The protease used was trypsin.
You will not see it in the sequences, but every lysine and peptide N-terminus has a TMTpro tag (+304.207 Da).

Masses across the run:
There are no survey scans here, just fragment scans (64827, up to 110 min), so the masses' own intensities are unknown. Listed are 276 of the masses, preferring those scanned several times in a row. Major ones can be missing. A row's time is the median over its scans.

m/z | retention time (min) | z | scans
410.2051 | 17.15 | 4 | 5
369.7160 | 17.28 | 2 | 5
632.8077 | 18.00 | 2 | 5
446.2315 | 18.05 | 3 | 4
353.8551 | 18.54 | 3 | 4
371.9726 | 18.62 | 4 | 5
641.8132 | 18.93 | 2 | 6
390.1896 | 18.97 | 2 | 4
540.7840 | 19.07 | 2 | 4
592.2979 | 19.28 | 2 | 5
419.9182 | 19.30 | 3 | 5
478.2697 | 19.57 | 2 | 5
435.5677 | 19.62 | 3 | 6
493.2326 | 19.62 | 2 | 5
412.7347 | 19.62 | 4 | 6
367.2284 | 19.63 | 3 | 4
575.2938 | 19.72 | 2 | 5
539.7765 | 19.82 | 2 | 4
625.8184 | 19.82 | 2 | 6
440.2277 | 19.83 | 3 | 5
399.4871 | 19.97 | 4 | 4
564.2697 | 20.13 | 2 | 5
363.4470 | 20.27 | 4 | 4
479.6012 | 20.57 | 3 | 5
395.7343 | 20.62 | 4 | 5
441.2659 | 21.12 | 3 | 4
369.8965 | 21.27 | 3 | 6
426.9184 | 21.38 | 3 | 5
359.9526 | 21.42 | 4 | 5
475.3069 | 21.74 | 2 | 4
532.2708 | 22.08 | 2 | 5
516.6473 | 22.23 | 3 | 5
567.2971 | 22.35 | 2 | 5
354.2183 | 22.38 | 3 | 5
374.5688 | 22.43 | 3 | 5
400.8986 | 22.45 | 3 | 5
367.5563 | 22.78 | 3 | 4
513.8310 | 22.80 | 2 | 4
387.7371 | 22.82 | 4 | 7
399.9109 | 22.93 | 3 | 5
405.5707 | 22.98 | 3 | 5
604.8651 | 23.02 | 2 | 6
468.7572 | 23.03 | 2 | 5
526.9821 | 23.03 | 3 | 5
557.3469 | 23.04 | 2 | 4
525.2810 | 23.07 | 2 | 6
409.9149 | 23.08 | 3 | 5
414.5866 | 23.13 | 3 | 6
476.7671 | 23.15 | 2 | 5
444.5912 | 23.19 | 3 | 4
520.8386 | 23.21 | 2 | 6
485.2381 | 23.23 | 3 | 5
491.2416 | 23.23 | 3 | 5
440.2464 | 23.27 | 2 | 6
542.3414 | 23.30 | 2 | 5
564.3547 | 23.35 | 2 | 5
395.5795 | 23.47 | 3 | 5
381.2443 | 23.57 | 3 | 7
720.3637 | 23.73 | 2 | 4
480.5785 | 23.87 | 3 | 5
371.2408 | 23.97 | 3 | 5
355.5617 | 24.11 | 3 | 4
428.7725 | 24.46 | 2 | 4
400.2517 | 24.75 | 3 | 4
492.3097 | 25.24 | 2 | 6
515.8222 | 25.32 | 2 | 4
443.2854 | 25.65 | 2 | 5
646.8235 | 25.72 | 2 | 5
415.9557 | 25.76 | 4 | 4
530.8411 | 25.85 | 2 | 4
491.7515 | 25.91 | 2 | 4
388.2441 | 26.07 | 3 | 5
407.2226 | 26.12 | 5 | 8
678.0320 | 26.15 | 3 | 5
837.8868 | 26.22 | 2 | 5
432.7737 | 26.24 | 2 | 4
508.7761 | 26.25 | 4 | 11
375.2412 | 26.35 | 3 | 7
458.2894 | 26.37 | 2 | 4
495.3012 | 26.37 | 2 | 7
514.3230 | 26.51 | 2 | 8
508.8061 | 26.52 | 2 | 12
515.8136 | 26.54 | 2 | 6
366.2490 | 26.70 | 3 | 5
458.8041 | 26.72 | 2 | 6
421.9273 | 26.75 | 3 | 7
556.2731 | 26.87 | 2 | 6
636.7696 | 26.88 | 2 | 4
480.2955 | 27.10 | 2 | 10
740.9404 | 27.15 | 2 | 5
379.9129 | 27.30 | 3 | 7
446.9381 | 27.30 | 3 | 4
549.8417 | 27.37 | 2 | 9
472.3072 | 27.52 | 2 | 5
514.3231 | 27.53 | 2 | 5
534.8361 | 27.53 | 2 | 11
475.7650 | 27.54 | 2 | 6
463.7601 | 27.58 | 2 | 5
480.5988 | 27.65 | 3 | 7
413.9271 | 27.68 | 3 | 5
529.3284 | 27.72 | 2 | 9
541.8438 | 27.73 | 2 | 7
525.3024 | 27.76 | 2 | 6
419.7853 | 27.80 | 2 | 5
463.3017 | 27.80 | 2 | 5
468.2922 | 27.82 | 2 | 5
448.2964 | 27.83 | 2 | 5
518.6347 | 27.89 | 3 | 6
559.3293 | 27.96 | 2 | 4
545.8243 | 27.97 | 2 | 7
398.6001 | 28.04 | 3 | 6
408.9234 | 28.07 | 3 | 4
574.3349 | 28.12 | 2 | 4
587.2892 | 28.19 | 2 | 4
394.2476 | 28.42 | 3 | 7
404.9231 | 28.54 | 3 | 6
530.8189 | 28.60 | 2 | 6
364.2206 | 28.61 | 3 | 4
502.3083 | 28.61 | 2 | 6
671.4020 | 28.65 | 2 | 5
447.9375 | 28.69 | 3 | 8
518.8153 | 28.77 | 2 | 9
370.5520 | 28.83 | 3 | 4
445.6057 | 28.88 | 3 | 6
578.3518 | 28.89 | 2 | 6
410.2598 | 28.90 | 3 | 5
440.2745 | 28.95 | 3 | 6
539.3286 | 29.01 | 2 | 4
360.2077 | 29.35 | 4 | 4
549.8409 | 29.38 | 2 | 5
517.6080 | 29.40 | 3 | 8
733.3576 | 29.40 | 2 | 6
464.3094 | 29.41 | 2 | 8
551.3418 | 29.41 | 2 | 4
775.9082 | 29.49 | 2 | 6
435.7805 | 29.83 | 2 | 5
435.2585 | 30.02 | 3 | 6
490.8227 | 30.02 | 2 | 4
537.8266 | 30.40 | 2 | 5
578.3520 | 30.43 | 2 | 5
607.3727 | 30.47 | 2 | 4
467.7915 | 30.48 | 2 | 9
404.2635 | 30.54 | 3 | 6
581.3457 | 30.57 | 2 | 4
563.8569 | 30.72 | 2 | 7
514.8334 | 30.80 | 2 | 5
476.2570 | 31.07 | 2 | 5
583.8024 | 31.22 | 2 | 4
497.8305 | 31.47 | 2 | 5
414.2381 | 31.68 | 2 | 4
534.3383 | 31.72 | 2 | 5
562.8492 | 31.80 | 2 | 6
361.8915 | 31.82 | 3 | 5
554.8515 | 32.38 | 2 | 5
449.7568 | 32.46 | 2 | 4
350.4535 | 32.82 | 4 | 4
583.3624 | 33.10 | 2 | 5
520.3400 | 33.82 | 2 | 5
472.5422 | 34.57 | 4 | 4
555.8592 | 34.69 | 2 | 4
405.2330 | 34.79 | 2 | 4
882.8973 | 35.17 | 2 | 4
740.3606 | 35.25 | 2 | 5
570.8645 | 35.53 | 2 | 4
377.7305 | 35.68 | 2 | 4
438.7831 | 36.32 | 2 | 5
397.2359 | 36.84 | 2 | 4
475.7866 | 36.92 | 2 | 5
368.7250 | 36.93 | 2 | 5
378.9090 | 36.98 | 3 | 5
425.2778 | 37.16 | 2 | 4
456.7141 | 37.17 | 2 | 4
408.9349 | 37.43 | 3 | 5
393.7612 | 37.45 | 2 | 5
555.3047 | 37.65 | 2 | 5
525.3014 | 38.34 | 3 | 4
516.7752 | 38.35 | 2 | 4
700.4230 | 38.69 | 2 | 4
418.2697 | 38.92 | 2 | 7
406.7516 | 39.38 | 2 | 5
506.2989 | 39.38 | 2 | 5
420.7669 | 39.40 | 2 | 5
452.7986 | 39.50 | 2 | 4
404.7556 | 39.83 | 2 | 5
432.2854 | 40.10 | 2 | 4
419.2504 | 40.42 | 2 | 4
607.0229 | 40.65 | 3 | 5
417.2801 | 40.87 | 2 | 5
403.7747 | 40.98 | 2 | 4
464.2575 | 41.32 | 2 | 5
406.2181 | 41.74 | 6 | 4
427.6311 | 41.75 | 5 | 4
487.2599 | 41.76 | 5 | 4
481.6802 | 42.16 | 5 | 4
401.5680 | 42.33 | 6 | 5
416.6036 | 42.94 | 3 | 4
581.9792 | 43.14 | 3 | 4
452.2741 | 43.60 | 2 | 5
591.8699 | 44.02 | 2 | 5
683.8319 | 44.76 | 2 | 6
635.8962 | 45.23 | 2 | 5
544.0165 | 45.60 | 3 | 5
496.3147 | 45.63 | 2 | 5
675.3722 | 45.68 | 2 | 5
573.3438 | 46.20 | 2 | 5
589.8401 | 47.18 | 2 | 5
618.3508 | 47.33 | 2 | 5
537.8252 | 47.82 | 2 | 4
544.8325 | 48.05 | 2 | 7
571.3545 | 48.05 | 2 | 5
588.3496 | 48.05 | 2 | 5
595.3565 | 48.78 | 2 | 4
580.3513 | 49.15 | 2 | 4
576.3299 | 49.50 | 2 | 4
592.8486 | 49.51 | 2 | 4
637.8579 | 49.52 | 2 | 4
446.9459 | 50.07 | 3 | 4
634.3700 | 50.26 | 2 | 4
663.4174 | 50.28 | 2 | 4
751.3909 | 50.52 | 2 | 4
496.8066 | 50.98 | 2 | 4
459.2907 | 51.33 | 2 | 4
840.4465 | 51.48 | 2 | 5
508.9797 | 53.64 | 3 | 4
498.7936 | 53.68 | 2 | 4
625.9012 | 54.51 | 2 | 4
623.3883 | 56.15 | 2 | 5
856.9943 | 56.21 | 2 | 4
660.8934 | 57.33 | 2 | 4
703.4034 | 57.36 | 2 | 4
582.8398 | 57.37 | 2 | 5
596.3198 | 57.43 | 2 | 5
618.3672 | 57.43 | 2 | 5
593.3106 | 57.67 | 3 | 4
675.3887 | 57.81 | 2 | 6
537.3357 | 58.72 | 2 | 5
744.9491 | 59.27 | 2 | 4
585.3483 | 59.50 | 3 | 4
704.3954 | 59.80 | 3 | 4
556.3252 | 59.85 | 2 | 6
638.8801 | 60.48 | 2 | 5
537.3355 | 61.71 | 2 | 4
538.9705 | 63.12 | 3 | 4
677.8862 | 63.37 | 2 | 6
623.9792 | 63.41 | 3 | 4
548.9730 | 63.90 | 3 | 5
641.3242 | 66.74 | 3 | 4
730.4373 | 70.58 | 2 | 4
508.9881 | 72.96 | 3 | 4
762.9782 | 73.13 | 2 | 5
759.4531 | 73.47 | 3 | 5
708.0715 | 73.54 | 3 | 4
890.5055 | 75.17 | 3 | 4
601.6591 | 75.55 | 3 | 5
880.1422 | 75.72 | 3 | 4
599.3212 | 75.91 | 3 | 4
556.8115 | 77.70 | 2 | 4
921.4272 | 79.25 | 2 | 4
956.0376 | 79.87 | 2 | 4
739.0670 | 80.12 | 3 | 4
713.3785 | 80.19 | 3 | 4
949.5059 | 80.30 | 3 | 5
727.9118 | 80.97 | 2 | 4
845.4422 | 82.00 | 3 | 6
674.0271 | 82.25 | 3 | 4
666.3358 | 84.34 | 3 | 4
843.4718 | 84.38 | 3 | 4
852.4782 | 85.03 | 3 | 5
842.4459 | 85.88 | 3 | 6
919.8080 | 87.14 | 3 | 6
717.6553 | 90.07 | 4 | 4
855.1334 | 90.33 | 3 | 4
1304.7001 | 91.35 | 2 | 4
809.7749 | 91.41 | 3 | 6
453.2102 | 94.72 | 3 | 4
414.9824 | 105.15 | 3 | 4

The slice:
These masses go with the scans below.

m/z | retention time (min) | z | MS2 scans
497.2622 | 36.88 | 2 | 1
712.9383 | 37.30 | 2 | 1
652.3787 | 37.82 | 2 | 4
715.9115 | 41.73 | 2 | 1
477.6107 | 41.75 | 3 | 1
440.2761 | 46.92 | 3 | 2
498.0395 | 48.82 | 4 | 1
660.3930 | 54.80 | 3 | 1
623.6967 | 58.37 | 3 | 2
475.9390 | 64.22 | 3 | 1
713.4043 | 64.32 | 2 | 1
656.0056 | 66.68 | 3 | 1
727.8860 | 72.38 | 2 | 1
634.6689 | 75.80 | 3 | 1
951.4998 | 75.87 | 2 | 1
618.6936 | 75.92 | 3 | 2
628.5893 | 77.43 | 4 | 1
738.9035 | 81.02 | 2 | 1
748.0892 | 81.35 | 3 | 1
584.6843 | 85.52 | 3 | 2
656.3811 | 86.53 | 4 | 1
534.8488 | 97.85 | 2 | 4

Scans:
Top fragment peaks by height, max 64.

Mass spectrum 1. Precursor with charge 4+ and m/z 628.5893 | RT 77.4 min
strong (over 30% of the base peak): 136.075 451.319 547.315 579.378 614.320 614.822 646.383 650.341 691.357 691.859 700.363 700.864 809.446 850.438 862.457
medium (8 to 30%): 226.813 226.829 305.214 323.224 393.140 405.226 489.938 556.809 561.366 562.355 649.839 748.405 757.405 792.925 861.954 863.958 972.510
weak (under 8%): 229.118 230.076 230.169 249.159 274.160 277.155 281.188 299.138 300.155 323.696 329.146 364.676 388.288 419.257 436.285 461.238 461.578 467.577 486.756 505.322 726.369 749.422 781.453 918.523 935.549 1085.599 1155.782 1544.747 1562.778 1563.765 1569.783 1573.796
Call: GGQVYYLYNDVENIQK - very strong, 99%
Ions assigned:
Imm-Y: 136.075
whole tag: 305.214
internal-NDV: 329.146
internal-YND: 393.140
b2: 419.257
y1: 451.319
b3: 547.315
y2-H2O: 561.366
y2-NH3: 562.355
y2: 579.378
b4: 646.383
a5: 781.453
b5: 809.446
y5-NH3: 918.523
y5: 935.549
b6: 972.510
b7: 1085.599

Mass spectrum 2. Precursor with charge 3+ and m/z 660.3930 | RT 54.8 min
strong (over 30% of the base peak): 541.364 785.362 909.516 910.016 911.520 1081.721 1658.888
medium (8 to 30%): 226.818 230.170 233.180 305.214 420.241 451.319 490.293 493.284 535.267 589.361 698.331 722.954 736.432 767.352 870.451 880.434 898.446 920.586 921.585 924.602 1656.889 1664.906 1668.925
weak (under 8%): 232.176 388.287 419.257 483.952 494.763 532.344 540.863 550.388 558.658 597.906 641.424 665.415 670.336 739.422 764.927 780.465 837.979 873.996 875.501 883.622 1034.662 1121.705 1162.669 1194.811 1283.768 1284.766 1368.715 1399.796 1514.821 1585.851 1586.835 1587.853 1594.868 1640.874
Call: DDYSLPTKK - very strong, 99%
Ions assigned:
whole tag: 305.214
b1: 420.241
y1: 451.319
b2: 535.267
y4(2+): 541.364
y5(2+): 597.906
y6(2+): 641.424
a3: 670.336
b3: 698.331
y7(2+): 722.954
b8(2+): 764.927
b4-H2O: 767.352
y8(2+): 780.465
b4: 785.362
a5: 870.451
b5-H2O: 880.434
y2: 883.622
b5: 898.446
y4: 1081.721
y5: 1194.811
Probably co-isolated: NAVFHDGKPVTAEDVK, charge 4, m/z 660.63; its peaks: b2 490.293, y2 550.388, b3 589.361, y3 665.415, b4 736.432, y8 1162.669

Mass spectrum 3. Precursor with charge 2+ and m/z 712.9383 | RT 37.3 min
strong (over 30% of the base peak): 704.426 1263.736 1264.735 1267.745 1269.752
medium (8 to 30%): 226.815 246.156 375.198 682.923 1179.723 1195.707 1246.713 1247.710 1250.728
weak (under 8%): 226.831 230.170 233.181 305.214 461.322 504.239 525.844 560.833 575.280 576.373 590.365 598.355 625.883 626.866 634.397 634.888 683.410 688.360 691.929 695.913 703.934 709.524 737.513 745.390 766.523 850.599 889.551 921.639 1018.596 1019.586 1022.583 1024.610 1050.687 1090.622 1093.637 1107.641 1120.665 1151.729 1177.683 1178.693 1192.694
Call: KIAEEAR - very strong, 99%
Ions assigned:
y2: 246.156
whole tag: 305.214
y3: 375.198
y4: 504.239
b4(2+): 525.844
y5: 575.280
b5(2+): 590.365
b6(2+): 625.883
y6: 688.360
parent-H2O(2+): 703.934
parent-NH3(2+): 704.426
a1: 709.524
b1: 737.513
b2: 850.599
b3: 921.639
b4: 1050.687
a5: 1151.729
b5: 1179.723

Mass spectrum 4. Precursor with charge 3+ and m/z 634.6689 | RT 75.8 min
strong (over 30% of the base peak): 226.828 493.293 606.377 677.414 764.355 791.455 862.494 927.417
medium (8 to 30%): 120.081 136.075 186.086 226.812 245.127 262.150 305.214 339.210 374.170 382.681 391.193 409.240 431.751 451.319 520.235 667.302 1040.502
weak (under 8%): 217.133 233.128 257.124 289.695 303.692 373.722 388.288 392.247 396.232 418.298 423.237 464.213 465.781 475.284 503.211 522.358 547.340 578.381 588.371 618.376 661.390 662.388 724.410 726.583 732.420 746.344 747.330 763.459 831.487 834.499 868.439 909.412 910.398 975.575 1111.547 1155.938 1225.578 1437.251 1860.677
Call: STIANAIYPFEESR - very strong, 99%
Ions assigned:
Imm-F: 120.081
Imm-Y: 136.075
internal-AN: 186.086
y2-NH3: 245.127
internal-ANA: 257.124
y2: 262.150
whole tag: 305.214
y3-NH3: 374.170
y6(2+): 382.681
y3: 391.193
b1: 392.247
y7(2+): 464.213
b2-H2O: 475.284
b2: 493.293
y4-NH3: 503.211
y4: 520.235
a3: 578.381
b3-H2O: 588.371
b3: 606.377
y5: 667.302
b4: 677.414
y6-H2O: 746.344
y6-NH3: 747.330
a5: 763.459
y6: 764.355
b5: 791.455
a6: 834.499
b6: 862.494
y7-H2O: 909.412
y7-NH3: 910.398
y7: 927.417
b7: 975.575
y8: 1040.502
y9: 1111.547
y10: 1225.578

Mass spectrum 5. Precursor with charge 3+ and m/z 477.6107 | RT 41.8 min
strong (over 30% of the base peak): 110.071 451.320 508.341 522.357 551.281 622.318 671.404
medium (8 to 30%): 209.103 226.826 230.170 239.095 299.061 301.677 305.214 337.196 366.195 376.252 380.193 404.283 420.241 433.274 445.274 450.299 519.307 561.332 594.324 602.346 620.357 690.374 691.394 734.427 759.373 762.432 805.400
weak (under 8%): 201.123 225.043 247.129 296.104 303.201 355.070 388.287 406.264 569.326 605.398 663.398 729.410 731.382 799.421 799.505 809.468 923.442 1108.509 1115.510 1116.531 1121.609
Call: DVTAAM[Oxidation]AK - very strong, 99%
Ions assigned:
whole tag: 305.214
b1: 420.241
y1: 451.320
b2: 519.307
y2: 522.357
b3-H2O: 602.346
y3-CH4SO: 605.398
b3: 620.357
a4: 663.398
b4: 691.394
b5: 762.432

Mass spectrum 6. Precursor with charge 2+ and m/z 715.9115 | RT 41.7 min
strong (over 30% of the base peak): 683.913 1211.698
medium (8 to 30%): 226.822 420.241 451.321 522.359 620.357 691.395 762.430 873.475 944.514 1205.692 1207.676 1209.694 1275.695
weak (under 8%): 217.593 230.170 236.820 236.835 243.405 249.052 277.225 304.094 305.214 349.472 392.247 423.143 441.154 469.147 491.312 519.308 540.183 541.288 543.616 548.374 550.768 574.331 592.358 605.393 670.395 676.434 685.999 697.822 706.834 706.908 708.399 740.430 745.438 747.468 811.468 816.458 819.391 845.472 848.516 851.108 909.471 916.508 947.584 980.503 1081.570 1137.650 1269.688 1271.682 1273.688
Same neutral mass as scan 5, in a different charge state and at about the same time. Recurring here: that scan's b1, b2, b3, b4, b5, y1 and y2.
Call: DVTAAM[Oxidation]AK - very strong, 99%
Ions assigned:
whole tag: 305.214
a1: 392.247
b1: 420.241
y1: 451.321
a2: 491.312
b2: 519.308
y2: 522.359
a3: 592.358
y3-CH4SO: 605.393
b3: 620.357
y4-CH4SO: 676.434
parent-CH4SO(2+): 683.913
b4: 691.395
parent-H2O(2+): 706.908
y4: 740.430
y5-CH4SO: 747.468
b5: 762.430
y5: 811.468
b6-CH4SO: 845.472
y6-CH4SO: 848.516
b6: 909.471
b7-CH4SO: 916.508
y7-CH4SO: 947.584
b7: 980.503

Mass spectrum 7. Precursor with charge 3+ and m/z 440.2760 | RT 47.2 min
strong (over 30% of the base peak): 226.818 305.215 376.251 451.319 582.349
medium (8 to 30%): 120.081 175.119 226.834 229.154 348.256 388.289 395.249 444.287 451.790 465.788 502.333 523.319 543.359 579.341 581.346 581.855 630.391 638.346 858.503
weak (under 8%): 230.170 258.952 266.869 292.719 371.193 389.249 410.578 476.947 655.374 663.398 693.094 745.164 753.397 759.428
Call: RVEQLITR - strong, 90%
Ions assigned:
y1: 175.119
whole tag: 305.215
y3: 389.249
b5(2+): 465.788
y4: 502.333
b2-NH3: 543.359
y5: 630.391
y6: 759.428
y7: 858.503

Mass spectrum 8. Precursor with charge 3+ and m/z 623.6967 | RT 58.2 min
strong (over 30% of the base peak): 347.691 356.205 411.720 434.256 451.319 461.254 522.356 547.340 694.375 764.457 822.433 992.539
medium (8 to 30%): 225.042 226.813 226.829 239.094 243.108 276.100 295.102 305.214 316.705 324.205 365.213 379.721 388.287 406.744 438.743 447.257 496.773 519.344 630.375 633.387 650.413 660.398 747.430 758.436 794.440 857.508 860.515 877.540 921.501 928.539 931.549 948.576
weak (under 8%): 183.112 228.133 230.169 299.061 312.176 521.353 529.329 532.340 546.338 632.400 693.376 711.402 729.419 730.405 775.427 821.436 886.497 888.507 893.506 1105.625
Call: EIM[Oxidation]QVALNQAK - very strong, 99%
Ions assigned:
internal-QV: 228.133
internal-NQ: 243.108
internal-M[Oxidation]Q: 276.100
whole tag: 305.214
b1: 434.256
y1: 451.319
a2: 519.344
y2: 522.356
b2-H2O: 529.329
b2: 547.340
b3-CH4SO: 630.375
y3-H2O: 632.400
y3-NH3: 633.387
y3: 650.413
b3: 694.375
y4-NH3: 747.430
b4-CH4SO: 758.436
y4: 764.457
a4: 794.440
b4: 822.433
b5-CH4SO: 857.508
y5-NH3: 860.515
y5: 877.540
a5: 893.506
b5: 921.501
b6-CH4SO: 928.539
y6-NH3: 931.549
y6: 948.576
b6: 992.539
b7: 1105.625

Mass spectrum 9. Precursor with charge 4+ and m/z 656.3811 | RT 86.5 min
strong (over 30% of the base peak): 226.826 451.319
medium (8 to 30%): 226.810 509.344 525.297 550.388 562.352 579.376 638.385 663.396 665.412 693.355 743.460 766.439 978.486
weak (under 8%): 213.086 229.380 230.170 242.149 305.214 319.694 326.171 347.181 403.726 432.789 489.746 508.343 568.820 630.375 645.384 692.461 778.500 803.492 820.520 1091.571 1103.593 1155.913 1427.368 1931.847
Call: GYLQIQELEPDLVQIQK - strong, 90%
Ions assigned:
whole tag: 305.214
internal-PDL: 326.171
y1: 451.319
b2: 525.297
y2-NH3: 562.352
y2: 579.376
b3: 638.385
y3: 692.461
b4: 766.439
y4-NH3: 803.492
y4: 820.520
Probably co-isolated: MAEGIDGLVLDVK, charge 3, m/z 656.72; its peaks: y2 550.388, y3 665.412, b4 693.355, y4 778.500, b7 978.486, b8 1091.571

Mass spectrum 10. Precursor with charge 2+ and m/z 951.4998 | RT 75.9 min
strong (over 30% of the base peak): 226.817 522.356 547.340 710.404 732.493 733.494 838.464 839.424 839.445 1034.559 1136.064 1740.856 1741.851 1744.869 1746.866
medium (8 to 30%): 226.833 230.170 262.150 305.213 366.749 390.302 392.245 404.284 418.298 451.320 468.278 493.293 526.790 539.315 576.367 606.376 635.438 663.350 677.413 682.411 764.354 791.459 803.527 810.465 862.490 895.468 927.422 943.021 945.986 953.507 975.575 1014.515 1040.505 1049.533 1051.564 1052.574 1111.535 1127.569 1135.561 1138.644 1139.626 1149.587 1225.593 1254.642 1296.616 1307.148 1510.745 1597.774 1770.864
Same neutral mass as scan 4, at another charge and at about the same time. The peaks in common include scan 4's b6, b7, y2, y6, y7, y8, y9 and y10.
Call: STIANAIYPFEESR - very strong, 99%
Ions assigned:
y2: 262.150
whole tag: 305.213
b1: 392.245
b2: 493.293
b3: 606.376
b4: 677.413
y6: 764.354
b5: 791.459
b6: 862.490
y7: 927.422
b7: 975.575
y8: 1040.505
y9: 1111.535
b8: 1138.644
y10: 1225.593
y11: 1296.616
y13: 1510.745

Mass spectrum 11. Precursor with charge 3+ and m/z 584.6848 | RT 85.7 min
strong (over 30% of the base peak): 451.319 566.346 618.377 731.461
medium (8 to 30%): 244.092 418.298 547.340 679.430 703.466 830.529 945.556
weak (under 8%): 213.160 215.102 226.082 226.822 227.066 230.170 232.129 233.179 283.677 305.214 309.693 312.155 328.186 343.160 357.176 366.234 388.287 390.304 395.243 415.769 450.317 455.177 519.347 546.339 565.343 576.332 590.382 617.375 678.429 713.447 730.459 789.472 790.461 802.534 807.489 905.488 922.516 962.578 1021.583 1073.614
Call: LEAIVDQLDK - very strong, 99%
Ions assigned:
internal-IV: 213.160
internal-VD: 215.102
internal-DQ: 244.092
y2(2+): 283.677
whole tag: 305.214
internal-IVD: 328.186
internal-VDQ: 343.160
internal-DQL: 357.176
a1: 390.304
y4-H2O(2+): 395.243
b1: 418.298
y1: 451.319
a2: 519.347
b2: 547.340
y2: 566.346
a3: 590.382
b3: 618.377
y3: 679.430
a4: 703.466
b4-H2O: 713.447
b4: 731.461
y4-H2O: 789.472
y4-NH3: 790.461
a5: 802.534
y4: 807.489
b5: 830.529
y5-NH3: 905.488
y5: 922.516
b6: 945.556
y6: 1021.583
b7: 1073.614

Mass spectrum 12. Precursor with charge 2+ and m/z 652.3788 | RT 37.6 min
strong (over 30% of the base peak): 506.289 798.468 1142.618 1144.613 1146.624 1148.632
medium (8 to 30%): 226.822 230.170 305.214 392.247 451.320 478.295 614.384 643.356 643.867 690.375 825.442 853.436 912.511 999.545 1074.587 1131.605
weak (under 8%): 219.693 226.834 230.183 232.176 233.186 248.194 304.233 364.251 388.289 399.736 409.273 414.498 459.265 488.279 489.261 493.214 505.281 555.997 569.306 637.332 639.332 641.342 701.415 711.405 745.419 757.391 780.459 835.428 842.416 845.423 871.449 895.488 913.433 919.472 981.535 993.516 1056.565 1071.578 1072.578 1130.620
Call: not identified

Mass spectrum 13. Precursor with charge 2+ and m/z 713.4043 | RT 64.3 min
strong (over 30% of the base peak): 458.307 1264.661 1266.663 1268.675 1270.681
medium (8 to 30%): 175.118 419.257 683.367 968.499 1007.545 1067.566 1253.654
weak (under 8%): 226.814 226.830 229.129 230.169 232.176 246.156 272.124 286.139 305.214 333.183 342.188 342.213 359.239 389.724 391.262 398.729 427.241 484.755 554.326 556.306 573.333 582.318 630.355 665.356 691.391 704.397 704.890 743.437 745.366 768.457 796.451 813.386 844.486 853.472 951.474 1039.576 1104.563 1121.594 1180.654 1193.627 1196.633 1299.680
Call: NYTIGDVIAR - very strong, 99%
Ions assigned:
y1: 175.118
y2-NH3: 229.129
y2: 246.156
internal-GDV: 272.124
internal-IGD: 286.139
whole tag: 305.214
y3-NH3: 342.213
y3: 359.239
a1: 391.262
b1: 419.257
y4: 458.307
a2: 554.326
y5-NH3: 556.306
y5: 573.333
b2: 582.318
y6: 630.355
b3-H2O: 665.356
b3: 683.367
parent-H2O(2+): 704.397
parent-NH3(2+): 704.890
y7: 743.437
a4: 768.457
b4: 796.451
y8: 844.486
b5: 853.472
b6-NH3: 951.474
b6: 968.499
y9: 1007.545
a7: 1039.576
b7: 1067.566
b8: 1180.654

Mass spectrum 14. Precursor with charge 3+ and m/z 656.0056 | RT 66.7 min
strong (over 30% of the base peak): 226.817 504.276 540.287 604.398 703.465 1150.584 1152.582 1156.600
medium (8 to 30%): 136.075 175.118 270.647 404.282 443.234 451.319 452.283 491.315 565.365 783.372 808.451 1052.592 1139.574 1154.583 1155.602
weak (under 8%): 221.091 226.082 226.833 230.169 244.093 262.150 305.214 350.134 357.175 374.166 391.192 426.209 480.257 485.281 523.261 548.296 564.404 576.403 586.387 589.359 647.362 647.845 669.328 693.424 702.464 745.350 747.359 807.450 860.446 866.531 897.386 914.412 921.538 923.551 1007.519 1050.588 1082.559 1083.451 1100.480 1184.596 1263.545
Call: VSLVYGQ[Deamidated]MNEPPGNR - very strong, 99%
Ions assigned:
Imm-Y: 136.075
y1: 175.118
y5(2+): 270.647
whole tag: 305.214
internal-YGQ[Deamidated]: 350.134
b1: 404.282
y4-NH3: 426.209
y4: 443.234
b2: 491.315
y5-NH3: 523.261
y5: 540.287
a3: 576.403
b3-H2O: 586.387
b3: 604.398
y6: 669.328
b4: 703.465
y7: 783.372
b5: 866.531
y8-NH3: 897.386
y8: 914.412
b6: 923.551
b7: 1052.592
y10-NH3: 1083.451
y10: 1100.480
y11: 1263.545

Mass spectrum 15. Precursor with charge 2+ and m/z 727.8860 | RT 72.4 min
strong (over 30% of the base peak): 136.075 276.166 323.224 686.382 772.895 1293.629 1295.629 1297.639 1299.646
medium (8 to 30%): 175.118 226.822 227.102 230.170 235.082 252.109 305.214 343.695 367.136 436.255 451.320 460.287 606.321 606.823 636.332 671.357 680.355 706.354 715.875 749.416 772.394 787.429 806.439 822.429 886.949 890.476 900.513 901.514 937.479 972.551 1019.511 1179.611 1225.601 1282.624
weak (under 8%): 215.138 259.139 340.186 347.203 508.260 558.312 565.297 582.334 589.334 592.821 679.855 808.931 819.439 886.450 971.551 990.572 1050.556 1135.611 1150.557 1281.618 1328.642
Call: MEALGMIETR - very strong, 99%
Ions assigned:
y1: 175.118
y2-NH3: 259.139
y2: 276.166
whole tag: 305.214
b1: 436.255
b2: 565.297
b3: 636.332
y6: 706.354
b4: 749.416
b5: 806.439
y7: 819.439
y8: 890.476
b6: 937.479
y9: 1019.511
b7: 1050.556
b8: 1179.611

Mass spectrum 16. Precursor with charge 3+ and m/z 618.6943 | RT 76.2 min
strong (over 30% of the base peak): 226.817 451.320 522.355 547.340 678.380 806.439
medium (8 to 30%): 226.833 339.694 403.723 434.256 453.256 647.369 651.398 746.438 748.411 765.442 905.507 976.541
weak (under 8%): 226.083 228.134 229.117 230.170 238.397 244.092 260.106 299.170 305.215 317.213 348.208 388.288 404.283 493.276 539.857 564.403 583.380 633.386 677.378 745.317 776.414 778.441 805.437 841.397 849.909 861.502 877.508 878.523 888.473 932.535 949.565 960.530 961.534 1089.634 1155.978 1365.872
Relative to scan 8, this peptide measures about 15.01 Da lighter. Recurring here: scan 8's b1, b2, y1 and y2.
Call: EIMQVALNQ[Deamidated]AK - very strong, 99%
Ions assigned:
internal-QV: 228.134
internal-NQ[Deamidated]: 244.092
internal-MQ: 260.106
internal-QVA: 299.170
whole tag: 305.215
b1: 434.256
y1: 451.320
y2: 522.355
b2: 547.340
y3-H2O: 633.386
y3: 651.398
b3: 678.380
y4-NH3: 748.411
y4: 765.442
a4: 778.441
b4: 806.439
y5-NH3: 861.502
a5: 877.508
y5: 878.523
b5-NH3: 888.473
b5: 905.507
y6-NH3: 932.535
y6: 949.565
b6: 976.541
b7: 1089.634

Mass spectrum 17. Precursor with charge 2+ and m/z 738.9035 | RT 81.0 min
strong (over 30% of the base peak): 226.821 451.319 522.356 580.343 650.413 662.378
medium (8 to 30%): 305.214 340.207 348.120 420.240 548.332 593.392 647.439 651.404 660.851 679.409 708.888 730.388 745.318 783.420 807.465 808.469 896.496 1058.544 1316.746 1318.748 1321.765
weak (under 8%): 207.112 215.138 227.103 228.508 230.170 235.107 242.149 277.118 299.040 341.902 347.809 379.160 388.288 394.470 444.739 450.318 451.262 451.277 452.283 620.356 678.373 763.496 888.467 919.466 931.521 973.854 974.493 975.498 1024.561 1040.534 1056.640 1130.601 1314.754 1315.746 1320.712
Call: unknown

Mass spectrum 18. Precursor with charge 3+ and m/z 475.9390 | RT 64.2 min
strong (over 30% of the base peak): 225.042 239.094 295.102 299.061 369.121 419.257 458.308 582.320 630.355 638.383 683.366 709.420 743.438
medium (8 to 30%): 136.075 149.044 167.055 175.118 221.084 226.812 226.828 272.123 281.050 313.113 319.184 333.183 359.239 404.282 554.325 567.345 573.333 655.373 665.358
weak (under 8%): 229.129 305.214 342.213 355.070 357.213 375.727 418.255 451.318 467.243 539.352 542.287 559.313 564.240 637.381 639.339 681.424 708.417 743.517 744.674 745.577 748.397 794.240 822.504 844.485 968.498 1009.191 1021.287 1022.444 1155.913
The same neutral mass as scan 13, at another charge and at about the same time. The peaks in common include that scan's b6, y1, y3, y4, y5, y6, y7 and y8.
Call: NYTIGDVIAR - very strong, 99%
Ions assigned:
Imm-Y: 136.075
y1: 175.118
y2-NH3: 229.129
internal-GDV: 272.123
whole tag: 305.214
y3-NH3: 342.213
y3: 359.239
b1: 419.257
y4: 458.308
a2: 554.325
y5: 573.333
b2: 582.320
y6: 630.355
a3: 655.373
b3-H2O: 665.358
b3: 683.366
y7: 743.438
y8: 844.485
b6: 968.498

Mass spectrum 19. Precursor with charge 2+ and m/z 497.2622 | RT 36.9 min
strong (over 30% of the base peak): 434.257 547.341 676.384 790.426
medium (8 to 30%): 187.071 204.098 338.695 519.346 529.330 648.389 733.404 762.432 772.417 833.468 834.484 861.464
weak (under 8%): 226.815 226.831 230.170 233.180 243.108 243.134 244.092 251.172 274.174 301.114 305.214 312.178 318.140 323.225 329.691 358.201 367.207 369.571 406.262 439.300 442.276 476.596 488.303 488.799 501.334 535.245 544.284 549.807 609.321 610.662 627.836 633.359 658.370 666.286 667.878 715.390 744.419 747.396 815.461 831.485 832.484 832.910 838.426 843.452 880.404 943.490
Call: ELEGGAN - very strong, 99%
Ions assigned:
y2-NH3: 187.071
y2: 204.098
y3-H2O: 243.108
internal-LE: 243.134
y3-NH3: 244.092
y4-NH3: 301.114
whole tag: 305.214
y4: 318.140
a1: 406.262
b1: 434.257
a2: 519.346
b2-H2O: 529.330
b2: 547.341
a3: 648.389
b3-H2O: 658.370
b3: 676.384
b4-H2O: 715.390
b4: 733.404
a5: 762.432
b5-H2O: 772.417
b5: 790.426
a6: 833.468
b6-H2O: 843.452
b6: 861.464

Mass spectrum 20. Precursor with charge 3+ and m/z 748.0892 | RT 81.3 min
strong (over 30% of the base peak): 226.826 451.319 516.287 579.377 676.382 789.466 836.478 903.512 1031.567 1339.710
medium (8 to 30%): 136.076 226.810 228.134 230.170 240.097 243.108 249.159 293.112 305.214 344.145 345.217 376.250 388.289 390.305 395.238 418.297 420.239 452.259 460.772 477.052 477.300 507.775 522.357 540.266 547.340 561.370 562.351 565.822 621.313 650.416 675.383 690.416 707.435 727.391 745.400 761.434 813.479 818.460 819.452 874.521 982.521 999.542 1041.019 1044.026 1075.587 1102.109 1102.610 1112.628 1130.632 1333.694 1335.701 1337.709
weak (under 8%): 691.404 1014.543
Call: LEELNQVLYEQQK - very strong, 99%
Ions assigned:
Imm-Y: 136.076
internal-LN: 228.134
internal-NQ: 243.108
internal-YE: 293.112
whole tag: 305.214
a1: 390.305
b1: 418.297
y1: 451.319
b2: 547.340
y2-H2O: 561.370
y2-NH3: 562.351
y2: 579.377
b3: 676.382
y3-NH3: 690.416
y3: 707.435
b4: 789.466
y4-H2O: 818.460
y4-NH3: 819.452
y4: 836.478
b5: 903.512
y5-NH3: 982.521
y5: 999.542
b6-NH3: 1014.543
b6: 1031.567
y6: 1112.628
b7: 1130.632
Probably co-isolated: DEVILPYWR, charge 2, m/z 747.92; its peaks: y4 621.313, b4 761.434, b5 874.521, y8 1075.587

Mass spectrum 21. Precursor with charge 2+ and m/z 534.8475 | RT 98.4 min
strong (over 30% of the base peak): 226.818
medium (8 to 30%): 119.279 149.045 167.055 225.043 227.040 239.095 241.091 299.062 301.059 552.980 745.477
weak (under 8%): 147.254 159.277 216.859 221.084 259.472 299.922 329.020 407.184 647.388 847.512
Call: no confident match

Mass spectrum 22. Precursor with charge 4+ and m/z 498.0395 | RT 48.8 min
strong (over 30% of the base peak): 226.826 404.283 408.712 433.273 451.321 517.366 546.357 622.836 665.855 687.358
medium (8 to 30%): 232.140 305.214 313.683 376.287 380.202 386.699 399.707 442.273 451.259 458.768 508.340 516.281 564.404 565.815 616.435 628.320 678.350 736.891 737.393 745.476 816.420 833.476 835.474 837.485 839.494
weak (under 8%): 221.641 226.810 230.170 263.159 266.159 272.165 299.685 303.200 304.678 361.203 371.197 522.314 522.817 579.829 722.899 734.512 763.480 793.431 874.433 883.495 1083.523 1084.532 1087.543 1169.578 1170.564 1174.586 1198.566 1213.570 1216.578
Call: VLVENVDRDHGK - very strong, 99%
Ions assigned:
whole tag: 305.214
a1: 376.287
b1: 404.283
y1: 451.321
y5(2+): 458.768
y2: 508.340
y6(2+): 516.281
b2: 517.366
y7(2+): 565.815
b3: 616.435
y8(2+): 622.836
y9-H2O(2+): 678.350
y9(2+): 687.358
y10(2+): 736.891
y10(2+) 13C: 737.393
b4: 745.476
y11(2+): 793.431

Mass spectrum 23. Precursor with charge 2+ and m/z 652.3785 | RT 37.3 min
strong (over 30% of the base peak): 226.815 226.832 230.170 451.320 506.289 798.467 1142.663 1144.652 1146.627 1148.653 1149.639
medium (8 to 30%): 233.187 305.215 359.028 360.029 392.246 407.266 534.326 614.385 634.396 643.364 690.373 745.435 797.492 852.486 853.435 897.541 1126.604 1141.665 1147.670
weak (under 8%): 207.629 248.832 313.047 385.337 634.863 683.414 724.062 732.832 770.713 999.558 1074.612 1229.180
Call: not identified

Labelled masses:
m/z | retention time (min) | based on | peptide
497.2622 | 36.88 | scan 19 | ELEGGAN
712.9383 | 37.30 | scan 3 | KIAEEAR
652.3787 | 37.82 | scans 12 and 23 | unknown
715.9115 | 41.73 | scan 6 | DVTAAM[Oxidation]AK
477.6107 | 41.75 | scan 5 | DVTAAM[Oxidation]AK
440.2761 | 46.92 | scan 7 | RVEQLITR
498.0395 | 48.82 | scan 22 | VLVENVDRDHGK
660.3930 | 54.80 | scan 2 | DDYSLPTKK
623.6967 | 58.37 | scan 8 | EIM[Oxidation]QVALNQAK
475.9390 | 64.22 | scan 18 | NYTIGDVIAR
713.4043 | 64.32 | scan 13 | NYTIGDVIAR
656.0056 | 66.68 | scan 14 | VSLVYGQ[Deamidated]MNEPPGNR
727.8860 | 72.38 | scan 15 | MEALGMIETR
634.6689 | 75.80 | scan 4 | STIANAIYPFEESR
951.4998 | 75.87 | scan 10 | STIANAIYPFEESR
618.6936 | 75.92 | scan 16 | EIMQVALNQ[Deamidated]AK
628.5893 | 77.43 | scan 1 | GGQVYYLYNDVENIQK
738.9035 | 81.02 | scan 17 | unknown
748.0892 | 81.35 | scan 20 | LEELNQVLYEQQK
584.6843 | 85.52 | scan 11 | LEAIVDQLDK
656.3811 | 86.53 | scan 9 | GYLQIQELEPDLVQIQK
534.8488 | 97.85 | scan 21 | unknown